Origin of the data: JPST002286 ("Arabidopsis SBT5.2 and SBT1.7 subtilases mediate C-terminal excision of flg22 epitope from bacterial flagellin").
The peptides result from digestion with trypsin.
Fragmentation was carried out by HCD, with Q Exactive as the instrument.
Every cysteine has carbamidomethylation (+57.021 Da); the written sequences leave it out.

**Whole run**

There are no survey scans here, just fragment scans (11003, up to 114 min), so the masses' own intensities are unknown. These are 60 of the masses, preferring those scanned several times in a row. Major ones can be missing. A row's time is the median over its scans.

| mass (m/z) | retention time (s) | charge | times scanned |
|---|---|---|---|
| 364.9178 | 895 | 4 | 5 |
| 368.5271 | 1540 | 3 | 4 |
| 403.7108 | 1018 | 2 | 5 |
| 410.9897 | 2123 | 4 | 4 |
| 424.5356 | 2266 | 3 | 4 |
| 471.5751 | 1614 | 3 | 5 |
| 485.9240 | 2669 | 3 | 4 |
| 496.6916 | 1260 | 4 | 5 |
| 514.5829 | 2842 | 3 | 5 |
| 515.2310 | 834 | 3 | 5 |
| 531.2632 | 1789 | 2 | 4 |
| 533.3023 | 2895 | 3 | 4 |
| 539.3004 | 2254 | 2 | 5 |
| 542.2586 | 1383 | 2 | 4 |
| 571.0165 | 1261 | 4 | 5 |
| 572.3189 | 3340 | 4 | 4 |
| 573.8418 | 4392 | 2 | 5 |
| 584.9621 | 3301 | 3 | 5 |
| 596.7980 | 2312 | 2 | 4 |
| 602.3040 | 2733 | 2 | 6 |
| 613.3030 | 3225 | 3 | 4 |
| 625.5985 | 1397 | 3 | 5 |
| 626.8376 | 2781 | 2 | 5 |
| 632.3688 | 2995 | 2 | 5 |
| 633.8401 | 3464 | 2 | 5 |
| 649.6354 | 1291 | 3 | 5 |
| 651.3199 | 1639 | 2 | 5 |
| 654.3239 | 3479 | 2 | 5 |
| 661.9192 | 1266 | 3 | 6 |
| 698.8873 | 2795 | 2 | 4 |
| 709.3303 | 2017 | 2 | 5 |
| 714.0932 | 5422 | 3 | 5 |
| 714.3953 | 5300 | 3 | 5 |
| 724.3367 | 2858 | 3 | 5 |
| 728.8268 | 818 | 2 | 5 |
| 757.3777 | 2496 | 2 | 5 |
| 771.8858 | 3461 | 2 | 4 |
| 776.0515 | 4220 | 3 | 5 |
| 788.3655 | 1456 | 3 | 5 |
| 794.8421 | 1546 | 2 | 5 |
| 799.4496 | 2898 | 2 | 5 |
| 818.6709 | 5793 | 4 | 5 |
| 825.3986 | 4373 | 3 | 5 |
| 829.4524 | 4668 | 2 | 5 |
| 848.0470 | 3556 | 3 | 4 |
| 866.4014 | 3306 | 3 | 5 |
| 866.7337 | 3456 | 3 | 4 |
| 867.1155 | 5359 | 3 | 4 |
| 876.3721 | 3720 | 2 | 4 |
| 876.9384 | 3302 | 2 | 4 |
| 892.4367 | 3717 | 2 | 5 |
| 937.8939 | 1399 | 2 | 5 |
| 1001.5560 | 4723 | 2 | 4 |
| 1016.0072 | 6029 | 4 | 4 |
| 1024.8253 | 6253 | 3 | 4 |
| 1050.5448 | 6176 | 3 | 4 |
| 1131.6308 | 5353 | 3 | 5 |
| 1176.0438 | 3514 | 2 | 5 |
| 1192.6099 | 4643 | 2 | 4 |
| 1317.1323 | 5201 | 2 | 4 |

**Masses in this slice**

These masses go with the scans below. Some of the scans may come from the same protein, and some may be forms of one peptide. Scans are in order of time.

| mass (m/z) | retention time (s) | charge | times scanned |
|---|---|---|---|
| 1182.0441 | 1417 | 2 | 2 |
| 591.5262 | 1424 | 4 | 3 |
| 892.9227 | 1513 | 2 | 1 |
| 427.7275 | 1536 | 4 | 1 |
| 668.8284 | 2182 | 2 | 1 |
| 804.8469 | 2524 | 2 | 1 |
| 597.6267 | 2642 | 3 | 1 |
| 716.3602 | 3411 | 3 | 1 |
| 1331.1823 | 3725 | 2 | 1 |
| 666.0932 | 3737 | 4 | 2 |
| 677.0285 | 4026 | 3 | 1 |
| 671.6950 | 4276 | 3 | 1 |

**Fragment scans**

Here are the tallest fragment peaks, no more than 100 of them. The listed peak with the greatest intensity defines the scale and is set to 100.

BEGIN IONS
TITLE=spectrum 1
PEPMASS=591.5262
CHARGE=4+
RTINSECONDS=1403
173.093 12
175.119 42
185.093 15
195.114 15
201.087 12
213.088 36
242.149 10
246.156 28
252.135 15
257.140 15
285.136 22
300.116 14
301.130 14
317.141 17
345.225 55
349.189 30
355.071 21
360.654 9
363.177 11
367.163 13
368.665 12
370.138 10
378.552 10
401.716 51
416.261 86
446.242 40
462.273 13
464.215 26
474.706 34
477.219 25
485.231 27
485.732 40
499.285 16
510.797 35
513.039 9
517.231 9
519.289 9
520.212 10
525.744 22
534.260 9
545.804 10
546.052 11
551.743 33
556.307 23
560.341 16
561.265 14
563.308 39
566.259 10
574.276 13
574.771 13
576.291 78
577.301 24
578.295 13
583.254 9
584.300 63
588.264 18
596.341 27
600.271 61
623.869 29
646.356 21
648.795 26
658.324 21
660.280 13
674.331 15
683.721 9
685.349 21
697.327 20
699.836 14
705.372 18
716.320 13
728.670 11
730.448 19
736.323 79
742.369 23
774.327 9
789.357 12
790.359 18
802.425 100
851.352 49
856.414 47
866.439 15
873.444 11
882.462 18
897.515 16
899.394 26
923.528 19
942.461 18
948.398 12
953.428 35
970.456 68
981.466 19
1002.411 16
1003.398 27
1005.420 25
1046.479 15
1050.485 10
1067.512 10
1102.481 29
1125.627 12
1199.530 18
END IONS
Fragment matches:
y1: 175.119
int(PD-CO): 185.093
int(PP): 195.114
int(PD): 213.088
int(AVA): 242.149
y2: 246.156
int(PPG): 252.135
b2-NH3: 300.116
b2: 317.141
y3: 345.225
int(PPPG): 349.189
b7-NH3(2+): 363.177
int(PGPD): 367.163
y6(2+): 368.665
y4: 416.261
int(PPPPG): 446.242
int(PPGPD): 464.215
y8(2+): 474.706
b9-NH3(2+): 477.219
b4: 485.231
b9(2+): 485.732
b10-NH3(2+): 525.744
b10(2+): 534.260
y10(2+): 551.743
a5: 556.307
int(PPPGPD): 561.265
b11-NH3(2+): 574.276
y5: 576.291
b5: 584.300
y11(2+): 600.271
y12(2+): 648.795
b6: 685.349
y13(2+): 697.327
b14-NH3(2+): 699.836
y6: 736.323
b7: 742.369
y7: 851.352
b8: 856.414
a9: 942.461
y8: 948.398
b9-NH3: 953.428
b9: 970.456
y9: 1005.420
b10-NH3: 1050.485
b10: 1067.512
y10: 1102.481
y11: 1199.530
Interpretation: CRPAVTGNNPPPPGPDCCAVAR - near certain

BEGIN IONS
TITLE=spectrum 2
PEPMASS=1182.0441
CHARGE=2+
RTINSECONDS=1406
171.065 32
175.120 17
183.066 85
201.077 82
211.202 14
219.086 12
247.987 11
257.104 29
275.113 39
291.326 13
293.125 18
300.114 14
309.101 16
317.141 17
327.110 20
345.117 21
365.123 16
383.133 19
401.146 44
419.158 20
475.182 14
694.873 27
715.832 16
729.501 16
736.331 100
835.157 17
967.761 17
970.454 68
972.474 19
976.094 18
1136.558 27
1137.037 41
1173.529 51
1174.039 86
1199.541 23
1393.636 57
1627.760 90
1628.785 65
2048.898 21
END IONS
Same neutral mass as scan 1, at another charge and at about the same time. Shared peaks include that scan's b2, b9, y1, y6 and y11.
Fragment matches:
y1: 175.120
b2-NH3: 300.114
b2: 317.141
y6: 736.331
b9: 970.454
prec-NH3(2+): 1173.529
prec-NH3(2+) iso1: 1174.039
y11: 1199.541
y13: 1393.636
b16: 1627.760
Interpretation: CRPAVTGNNPPPPGPDCCAVAR - toss-up

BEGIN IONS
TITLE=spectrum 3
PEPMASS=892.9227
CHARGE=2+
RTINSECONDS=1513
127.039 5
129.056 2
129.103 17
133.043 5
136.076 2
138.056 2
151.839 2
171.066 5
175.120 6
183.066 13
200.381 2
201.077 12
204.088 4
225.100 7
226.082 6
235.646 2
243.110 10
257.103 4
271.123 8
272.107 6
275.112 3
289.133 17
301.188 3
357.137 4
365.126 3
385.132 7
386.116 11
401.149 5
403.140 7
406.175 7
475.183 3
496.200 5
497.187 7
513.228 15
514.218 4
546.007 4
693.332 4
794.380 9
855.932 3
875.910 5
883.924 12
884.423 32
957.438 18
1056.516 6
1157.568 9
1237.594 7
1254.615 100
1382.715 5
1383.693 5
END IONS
Fragment matches:
Imm-C(cam): 133.043
Imm-Y: 136.076
y1: 175.120
b2-H2O: 225.100
b2-NH3: 226.082
b2: 243.110
int(CK): 289.133
b3-H2O: 385.132
b3-NH3: 386.116
b3: 403.140
b4-H2O: 513.228
b4-NH3: 514.218
y5: 693.332
y6: 794.380
prec-H2O(2+): 883.924
prec-NH3(2+): 884.423
y7: 957.438
y8: 1056.516
y9: 1157.568
y10-NH3: 1237.594
y10: 1254.615
y11: 1382.715
Interpretation: QNCKPTVYTQNFER - near certain

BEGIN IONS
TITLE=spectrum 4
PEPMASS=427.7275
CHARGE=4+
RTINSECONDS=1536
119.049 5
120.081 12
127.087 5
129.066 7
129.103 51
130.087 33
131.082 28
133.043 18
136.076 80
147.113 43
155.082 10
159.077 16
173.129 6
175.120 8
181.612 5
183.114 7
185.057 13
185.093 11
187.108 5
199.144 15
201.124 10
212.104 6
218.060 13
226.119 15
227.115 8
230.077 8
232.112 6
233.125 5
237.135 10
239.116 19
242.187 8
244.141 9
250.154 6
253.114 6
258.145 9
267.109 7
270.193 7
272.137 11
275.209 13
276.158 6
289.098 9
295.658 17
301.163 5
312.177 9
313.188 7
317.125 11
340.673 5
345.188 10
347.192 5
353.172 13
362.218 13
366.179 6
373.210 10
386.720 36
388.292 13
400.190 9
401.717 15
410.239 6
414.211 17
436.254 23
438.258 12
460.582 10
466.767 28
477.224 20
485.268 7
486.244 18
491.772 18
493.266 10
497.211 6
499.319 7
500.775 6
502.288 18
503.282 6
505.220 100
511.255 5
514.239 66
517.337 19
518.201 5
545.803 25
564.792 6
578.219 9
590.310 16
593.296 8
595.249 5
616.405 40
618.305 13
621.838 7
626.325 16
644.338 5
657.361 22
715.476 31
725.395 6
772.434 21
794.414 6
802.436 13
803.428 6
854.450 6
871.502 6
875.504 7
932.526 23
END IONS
Fragment matches:
y1-H2O: 129.103
y1-NH3: 130.087
Imm-C(cam): 133.043
y1: 147.113
b2-NH3: 227.115
b2: 244.141
b4(2+): 253.114
y2: 275.209
int(AGC): 289.098
b3: 345.188
b6(2+): 353.172
y3: 388.292
y7(2+): 438.258
y8(2+): 466.767
a4: 477.224
y9(2+): 502.288
b4: 505.220
y4: 517.337
y10(2+): 545.803
a5: 590.310
y5: 616.405
b5: 618.305
y6: 715.476
prec(2+): 854.450
y7: 875.504
y8: 932.526
Interpretation: SRTCISAGCVVELKK - near certain

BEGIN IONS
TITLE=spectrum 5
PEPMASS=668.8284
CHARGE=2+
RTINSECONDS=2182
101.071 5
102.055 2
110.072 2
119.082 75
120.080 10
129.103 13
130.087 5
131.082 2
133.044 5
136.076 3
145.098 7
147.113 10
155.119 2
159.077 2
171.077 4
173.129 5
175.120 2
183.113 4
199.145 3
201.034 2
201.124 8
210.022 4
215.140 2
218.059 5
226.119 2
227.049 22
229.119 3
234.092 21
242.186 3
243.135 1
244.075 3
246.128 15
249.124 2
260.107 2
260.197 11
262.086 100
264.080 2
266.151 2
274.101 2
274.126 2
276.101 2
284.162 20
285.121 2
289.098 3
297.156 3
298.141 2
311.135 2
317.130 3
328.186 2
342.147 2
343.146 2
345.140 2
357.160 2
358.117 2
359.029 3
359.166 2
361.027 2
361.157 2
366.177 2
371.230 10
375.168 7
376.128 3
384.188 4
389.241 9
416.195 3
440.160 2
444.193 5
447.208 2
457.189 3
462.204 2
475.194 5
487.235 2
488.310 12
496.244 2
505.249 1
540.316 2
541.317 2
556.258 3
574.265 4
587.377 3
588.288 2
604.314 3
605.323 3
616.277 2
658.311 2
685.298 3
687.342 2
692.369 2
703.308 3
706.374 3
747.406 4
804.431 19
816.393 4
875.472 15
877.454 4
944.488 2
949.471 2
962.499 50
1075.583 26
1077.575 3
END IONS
Fragment matches:
Imm-E: 102.055
y1-H2O: 129.103
y1-NH3: 130.087
int(SA-CO): 131.082
Imm-C(cam): 133.044
y1: 147.113
int(SA): 159.077
int(IS-CO): 173.129
int(IS-H2O): 183.113
int(VV): 199.145
int(IS): 201.124
int(EL-CO): 215.140
int(GC): 218.059
int(VE): 229.119
a2: 234.092
y2-H2O: 242.186
int(EL): 243.135
b2-H2O: 244.075
int(CV): 260.107
y2: 260.197
b2: 262.086
int(AGC): 289.098
int(GCV): 317.130
int(VVE): 328.186
int(CIS-H2O): 343.146
b3-H2O: 357.160
int(CIS): 361.157
y3-H2O: 371.230
b3: 375.168
int(SAGC): 376.128
y3: 389.241
int(GCVV): 416.195
b4-H2O: 444.193
b4: 462.204
y4: 488.310
y5: 587.377
y6: 747.406
y7: 804.431
y8: 875.472
y9-H2O: 944.488
y9: 962.499
y10: 1075.583
Interpretation: TCISAGCVVELK - very likely

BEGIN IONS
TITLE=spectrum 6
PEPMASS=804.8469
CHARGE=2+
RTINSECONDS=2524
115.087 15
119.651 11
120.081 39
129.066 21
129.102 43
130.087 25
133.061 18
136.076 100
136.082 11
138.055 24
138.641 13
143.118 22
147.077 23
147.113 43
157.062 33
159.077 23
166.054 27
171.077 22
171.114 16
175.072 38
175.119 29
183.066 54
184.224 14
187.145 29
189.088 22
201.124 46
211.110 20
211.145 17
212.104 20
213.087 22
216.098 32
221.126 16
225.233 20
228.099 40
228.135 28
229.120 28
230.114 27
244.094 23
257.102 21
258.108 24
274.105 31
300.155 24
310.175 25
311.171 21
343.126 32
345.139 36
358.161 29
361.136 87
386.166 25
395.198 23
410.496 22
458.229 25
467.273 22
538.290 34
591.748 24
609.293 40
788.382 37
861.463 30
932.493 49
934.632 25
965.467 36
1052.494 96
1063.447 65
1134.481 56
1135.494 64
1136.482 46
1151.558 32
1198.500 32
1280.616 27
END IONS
Fragment matches:
y1-H2O: 129.102
y1-NH3: 130.087
Imm-Y: 136.076
a2: 147.077
y1: 147.113
b2-H2O: 157.062
b2: 175.072
b3-H2O: 228.099
int(SAD): 274.105
int(ADL): 300.155
y2: 310.175
b4-H2O: 343.126
b4: 361.136
y4: 538.290
y6: 788.382
y8: 1063.447
y9: 1134.481
y9 iso1: 1135.494
Interpretation: SSADLACDSYDLYK selected as M+1 - near certain

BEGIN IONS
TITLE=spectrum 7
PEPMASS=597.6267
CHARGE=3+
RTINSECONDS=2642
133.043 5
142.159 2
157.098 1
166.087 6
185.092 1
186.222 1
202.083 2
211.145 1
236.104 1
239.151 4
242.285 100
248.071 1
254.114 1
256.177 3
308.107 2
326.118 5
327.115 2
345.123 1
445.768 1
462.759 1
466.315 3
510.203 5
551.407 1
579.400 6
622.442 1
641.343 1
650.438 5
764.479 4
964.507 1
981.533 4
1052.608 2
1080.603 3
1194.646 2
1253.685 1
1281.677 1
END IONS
Fragment matches:
Imm-C(cam): 133.043
y1: 166.087
b2-NH3: 239.151
b2: 256.177
y2-H2O: 308.107
y2: 326.118
int(PSC-H2O): 327.115
int(PSC): 345.123
b8(2+): 462.759
b4: 466.315
y4: 510.203
a5: 551.407
b5: 579.400
a6: 622.442
b12(2+): 641.343
b6: 650.438
b7: 764.479
b9-NH3: 964.507
b9: 981.533
a10: 1052.608
b10: 1080.603
b11: 1194.646
a12: 1253.685
b12: 1281.677
Interpretation: VRPLLANCGVNSPSCF - near certain

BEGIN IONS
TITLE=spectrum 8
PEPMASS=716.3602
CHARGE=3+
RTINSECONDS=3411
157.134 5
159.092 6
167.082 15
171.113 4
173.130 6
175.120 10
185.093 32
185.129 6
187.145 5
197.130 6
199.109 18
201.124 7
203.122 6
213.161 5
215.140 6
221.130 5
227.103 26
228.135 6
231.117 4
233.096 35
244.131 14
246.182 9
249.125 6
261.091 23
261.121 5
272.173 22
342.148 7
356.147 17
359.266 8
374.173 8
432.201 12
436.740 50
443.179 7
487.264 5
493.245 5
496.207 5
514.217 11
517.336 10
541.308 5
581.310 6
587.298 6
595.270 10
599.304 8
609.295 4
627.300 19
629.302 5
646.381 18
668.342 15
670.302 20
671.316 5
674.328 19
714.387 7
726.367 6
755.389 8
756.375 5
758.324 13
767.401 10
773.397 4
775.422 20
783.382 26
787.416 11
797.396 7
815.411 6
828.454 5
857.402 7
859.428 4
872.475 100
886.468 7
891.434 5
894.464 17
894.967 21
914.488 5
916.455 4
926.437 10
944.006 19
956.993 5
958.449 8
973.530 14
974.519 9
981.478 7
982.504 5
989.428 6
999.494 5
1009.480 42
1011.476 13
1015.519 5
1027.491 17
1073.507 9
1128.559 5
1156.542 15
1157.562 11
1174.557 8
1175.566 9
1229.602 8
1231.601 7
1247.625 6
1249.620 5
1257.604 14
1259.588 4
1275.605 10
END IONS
Fragment matches:
int(AL-CO): 157.134
int(TP-CO): 171.113
int(AL): 185.129
int(TP): 199.109
int(MV-CO): 203.122
int(LV): 213.161
int(FT-CO): 221.130
int(PE): 227.103
int(MV): 231.117
a2: 233.096
y2: 246.182
int(FT): 249.125
b2: 261.091
b3-H2O: 342.148
int(PEE): 356.147
y3: 359.266
int(PEF): 374.173
y8(2+): 436.740
int(PEES): 443.179
y9(2+): 487.264
int(PEESA): 514.217
y5: 517.336
int(PEESAL): 627.300
b11-H2O(2+): 629.302
y6: 646.381
b6-H2O: 670.302
y7: 775.422
b7-H2O: 783.382
y8: 872.475
y16(2+): 894.464
y16(2+) iso1: 894.967
y17(2+): 944.006
y9: 973.530
a9: 999.494
b9-H2O: 1009.480
b9: 1027.491
b10-H2O: 1156.542
b10: 1174.557
b10 iso1: 1175.566
b11-H2O: 1257.604
b11: 1275.605
Interpretation: EMVGDRLPEFTPEESALVK - near certain

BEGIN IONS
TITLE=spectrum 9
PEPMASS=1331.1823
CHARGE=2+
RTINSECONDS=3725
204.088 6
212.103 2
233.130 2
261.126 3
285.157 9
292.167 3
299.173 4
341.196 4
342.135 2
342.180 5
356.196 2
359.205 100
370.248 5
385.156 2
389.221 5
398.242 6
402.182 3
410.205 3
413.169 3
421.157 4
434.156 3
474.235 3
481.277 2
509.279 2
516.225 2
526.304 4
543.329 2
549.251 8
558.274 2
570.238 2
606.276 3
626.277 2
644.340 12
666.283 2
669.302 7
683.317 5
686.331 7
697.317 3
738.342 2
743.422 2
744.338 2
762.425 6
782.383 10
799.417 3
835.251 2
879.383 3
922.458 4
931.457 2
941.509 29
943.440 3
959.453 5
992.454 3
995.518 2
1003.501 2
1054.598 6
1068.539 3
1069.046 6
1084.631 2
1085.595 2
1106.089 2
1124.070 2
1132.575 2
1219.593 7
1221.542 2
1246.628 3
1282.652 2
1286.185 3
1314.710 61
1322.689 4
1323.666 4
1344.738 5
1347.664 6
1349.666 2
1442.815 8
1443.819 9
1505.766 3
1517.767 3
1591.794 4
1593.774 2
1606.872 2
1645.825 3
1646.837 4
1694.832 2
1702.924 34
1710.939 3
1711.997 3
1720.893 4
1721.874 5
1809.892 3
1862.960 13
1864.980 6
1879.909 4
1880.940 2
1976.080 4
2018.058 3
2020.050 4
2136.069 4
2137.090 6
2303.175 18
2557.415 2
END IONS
Fragment matches:
int(PY-CO): 233.130
int(PY): 261.126
b3: 285.157
int(YK): 292.167
int(ANL): 299.173
y3-H2O: 341.196
y3-NH3: 342.180
int(NLQ): 356.196
y3: 359.205
a4: 370.248
int(PYK): 389.221
b4: 398.242
int(LQC): 402.182
int(CPY): 421.157
int(CLC): 434.156
y4: 474.235
b5-NH3: 509.279
int(NLQC): 516.225
b5: 526.304
int(CPYK): 549.251
y6: 644.340
b6-NH3: 669.302
b6: 686.331
y7: 743.422
int(PYKPYL): 762.425
b7-NH3: 782.383
b7: 799.417
a8: 931.457
y9: 941.509
b8: 959.453
y10: 1054.598
y18(2+): 1068.539
y18(2+) iso1: 1069.046
y19-NH3(2+): 1124.070
y19(2+): 1132.575
y12: 1314.710
prec-NH3(2+): 1322.689
b11: 1347.664
y13: 1442.815
y13 iso1: 1443.819
y15: 1702.924
b14: 1720.893
y16: 1862.960
b17: 2018.058
y18: 2136.069
y18 iso1: 2137.090
b20: 2303.175
Interpretation: VANLQCLCPYKPYLPTVGIDPSR - near certain

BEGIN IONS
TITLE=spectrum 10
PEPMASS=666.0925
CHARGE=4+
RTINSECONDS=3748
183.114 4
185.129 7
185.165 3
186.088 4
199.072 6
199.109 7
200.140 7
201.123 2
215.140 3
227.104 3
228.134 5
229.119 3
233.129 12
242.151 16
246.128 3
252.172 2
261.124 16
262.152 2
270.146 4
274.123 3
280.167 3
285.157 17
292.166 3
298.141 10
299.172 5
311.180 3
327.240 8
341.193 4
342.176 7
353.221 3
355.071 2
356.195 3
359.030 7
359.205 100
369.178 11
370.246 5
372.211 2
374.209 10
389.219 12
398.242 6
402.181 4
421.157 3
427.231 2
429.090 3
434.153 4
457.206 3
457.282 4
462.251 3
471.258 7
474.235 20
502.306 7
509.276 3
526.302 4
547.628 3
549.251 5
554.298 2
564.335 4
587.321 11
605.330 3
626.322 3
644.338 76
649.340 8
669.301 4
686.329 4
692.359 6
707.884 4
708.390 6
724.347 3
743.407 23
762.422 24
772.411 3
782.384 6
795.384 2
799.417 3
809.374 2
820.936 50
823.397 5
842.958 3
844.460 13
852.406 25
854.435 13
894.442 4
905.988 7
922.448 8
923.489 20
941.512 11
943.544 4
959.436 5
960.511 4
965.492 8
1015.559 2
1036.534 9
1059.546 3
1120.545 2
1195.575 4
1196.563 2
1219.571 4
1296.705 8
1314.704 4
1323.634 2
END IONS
The same neutral mass as scan 9, at another charge and at about the same time. Shared peaks include scan 9's b7, b8, y3, y4, y6, y7, y9 and y12.
Fragment matches:
int(TV-H2O): 183.114
int(AN): 186.088
int(PT): 199.109
int(NL-CO): 200.140
int(TV): 201.123
int(NL): 228.134
int(ID): 229.119
int(PY-CO): 233.129
int(LQ): 242.151
int(CL-CO): 246.128
int(PY): 261.124
y2: 262.152
int(CL): 274.123
b3: 285.157
int(YK): 292.166
int(ANL): 299.172
y3-H2O: 341.193
y3-NH3: 342.176
int(NLQ): 356.195
y3: 359.205
a4: 370.246
y7(2+): 372.211
int(PYL): 374.209
int(PYK): 389.219
b4: 398.242
int(LQC): 402.181
int(CPY): 421.157
int(ANLQ): 427.231
int(CLC): 434.153
y4-NH3: 457.206
y9-H2O(2+): 462.251
y9(2+): 471.258
y4: 474.235
int(KPYL): 502.306
b5-NH3: 509.276
b5: 526.302
int(CPYK): 549.251
y5: 587.321
y6-H2O: 626.322
y6: 644.338
y12-NH3(2+): 649.340
b6-NH3: 669.301
b6: 686.329
y7: 743.407
int(PYKPYL): 762.422
b7-NH3: 782.384
b13-H2O(2+): 795.384
b7: 799.417
y15-H2O(2+): 842.958
y8: 844.460
y9-H2O: 923.489
y9: 941.512
b8: 959.436
y18-H2O(2+): 1059.546
b10: 1219.571
y12-H2O: 1296.705
y12: 1314.704
Interpretation: VANLQCLCPYKPYLPTVGIDPSR - near certain

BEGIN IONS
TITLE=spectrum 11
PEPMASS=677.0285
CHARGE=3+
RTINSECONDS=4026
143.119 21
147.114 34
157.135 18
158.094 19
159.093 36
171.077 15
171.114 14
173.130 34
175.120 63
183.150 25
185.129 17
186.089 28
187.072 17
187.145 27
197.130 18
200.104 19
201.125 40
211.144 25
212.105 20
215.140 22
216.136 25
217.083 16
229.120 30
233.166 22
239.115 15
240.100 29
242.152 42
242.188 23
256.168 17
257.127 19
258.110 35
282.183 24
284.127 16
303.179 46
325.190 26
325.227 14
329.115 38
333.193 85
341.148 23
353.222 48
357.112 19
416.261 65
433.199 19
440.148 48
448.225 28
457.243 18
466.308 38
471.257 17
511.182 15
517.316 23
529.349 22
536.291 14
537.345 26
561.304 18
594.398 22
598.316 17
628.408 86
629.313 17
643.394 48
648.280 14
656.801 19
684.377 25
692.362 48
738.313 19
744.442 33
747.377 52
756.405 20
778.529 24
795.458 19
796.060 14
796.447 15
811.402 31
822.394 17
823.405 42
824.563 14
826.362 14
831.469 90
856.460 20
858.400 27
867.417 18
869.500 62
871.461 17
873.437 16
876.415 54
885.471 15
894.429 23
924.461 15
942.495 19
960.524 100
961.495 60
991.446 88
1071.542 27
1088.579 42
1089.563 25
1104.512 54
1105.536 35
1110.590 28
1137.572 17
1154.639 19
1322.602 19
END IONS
Fragment matches:
y1: 147.114
Imm-W: 159.093
b2: 242.188
y2: 333.193
y3: 448.225
y4: 561.304
b6: 594.398
y6: 747.377
b8: 778.529
y7-H2O: 858.400
y7: 876.415
y8: 991.446
y9: 1104.512
y11: 1322.602
Interpretation: IKPLAALAM[Oxidation]IDEGELDWK - near certain

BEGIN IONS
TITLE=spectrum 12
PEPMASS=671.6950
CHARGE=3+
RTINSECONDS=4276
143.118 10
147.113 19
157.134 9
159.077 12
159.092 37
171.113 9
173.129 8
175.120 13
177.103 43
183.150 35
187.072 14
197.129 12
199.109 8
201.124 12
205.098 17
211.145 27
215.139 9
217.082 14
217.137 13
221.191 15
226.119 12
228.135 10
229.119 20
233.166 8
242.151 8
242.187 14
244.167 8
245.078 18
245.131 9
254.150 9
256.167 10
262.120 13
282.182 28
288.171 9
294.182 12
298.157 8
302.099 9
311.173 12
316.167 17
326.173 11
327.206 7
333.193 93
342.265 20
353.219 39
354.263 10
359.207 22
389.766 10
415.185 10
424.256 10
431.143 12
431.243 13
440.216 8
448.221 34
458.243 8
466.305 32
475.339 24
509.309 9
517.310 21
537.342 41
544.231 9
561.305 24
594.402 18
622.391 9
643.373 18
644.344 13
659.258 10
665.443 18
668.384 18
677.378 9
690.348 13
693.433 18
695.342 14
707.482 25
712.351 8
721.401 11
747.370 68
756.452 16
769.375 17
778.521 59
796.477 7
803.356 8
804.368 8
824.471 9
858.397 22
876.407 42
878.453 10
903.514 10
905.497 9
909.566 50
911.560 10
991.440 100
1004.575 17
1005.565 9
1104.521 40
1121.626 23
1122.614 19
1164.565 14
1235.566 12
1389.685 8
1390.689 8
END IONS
Relative to scan 11, the neutral mass is about 16.00 Da lighter. The peaks in common include that scan's y1, y2, y3, y4, y6, y7, y8 and y9.
Fragment matches:
y1: 147.113
Imm-W: 159.092
b2: 242.187
int(LAA): 256.167
int(PLA): 282.182
int(DEG): 302.099
y2-NH3: 316.167
int(AALA): 327.206
y2: 333.193
int(PLAA): 353.219
b8(2+): 389.766
int(IDEG): 415.185
int(DEGE): 431.143
y3: 448.221
int(PLAAL): 466.305
int(PLAALA): 537.342
y4: 561.305
b6: 594.402
y5: 690.348
b7: 707.482
y6: 747.370
b8: 778.521
y7-H2O: 858.397
y7: 876.407
b9: 909.566
y8: 991.440
y9: 1104.521
y10: 1235.566
Interpretation: IKPLAALAMIDEGELDWK - near certain

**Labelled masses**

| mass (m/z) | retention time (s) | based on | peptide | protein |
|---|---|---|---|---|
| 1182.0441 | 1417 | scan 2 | CRPAVTGNNPPPPGPDCCAVAR (uncertain) | ATLTP44, if the peptide is right |
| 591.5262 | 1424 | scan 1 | CRPAVTGNNPPPPGPDCCAVAR | ATLTP44 |
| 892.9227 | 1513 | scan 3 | QNCKPTVYTQNFER | T9A21.100 |
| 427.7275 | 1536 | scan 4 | SRTCISAGCVVELKK | T9A21.100 |
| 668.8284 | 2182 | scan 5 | TCISAGCVVELK | T9A21.100 |
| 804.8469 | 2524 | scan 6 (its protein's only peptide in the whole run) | SSADLACDSYDLYK selected as M+1 | TGG5 (rests on one peptide) |
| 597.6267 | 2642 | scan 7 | VRPLLANCGVNSPSCF | ATLTP44 |
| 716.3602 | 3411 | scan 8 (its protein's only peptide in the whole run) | EMVGDRLPEFTPEESALVK | TGG5 (rests on one peptide) |
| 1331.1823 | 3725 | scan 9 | VANLQCLCPYKPYLPTVGIDPSR | ATLTP44 |
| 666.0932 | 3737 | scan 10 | VANLQCLCPYKPYLPTVGIDPSR | ATLTP44 |
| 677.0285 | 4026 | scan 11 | IKPLAALAM[Oxidation]IDEGELDWK | PPA6 |
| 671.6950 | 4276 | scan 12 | IKPLAALAMIDEGELDWK | PPA6 |

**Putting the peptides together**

- Scans 1, 7, 9 and 10: 3 peptides of Bifunctional inhibitor/lipid-transfer protein/seed storage 2S albumin superfamily protein (ATLTP44, Q9FJ65, Arabidopsis thaliana). These scans cover residues 44-104 of its 104 residues. Scan 2 may belong here too.
- Scans 3, 4 and 5: 3 peptides of Receptor serine/threonine kinase-like protein (T9A21.100, O49728, Arabidopsis thaliana). These scans cover residues 127-141 and 180-193 of its 687 residues.
- Scans 6 and 8: 2 peptides of Myrosinase 5 (TGG5, Q3ECS3, Arabidopsis thaliana). These scans cover residues 91-104 and 322-340 of its 511 residues.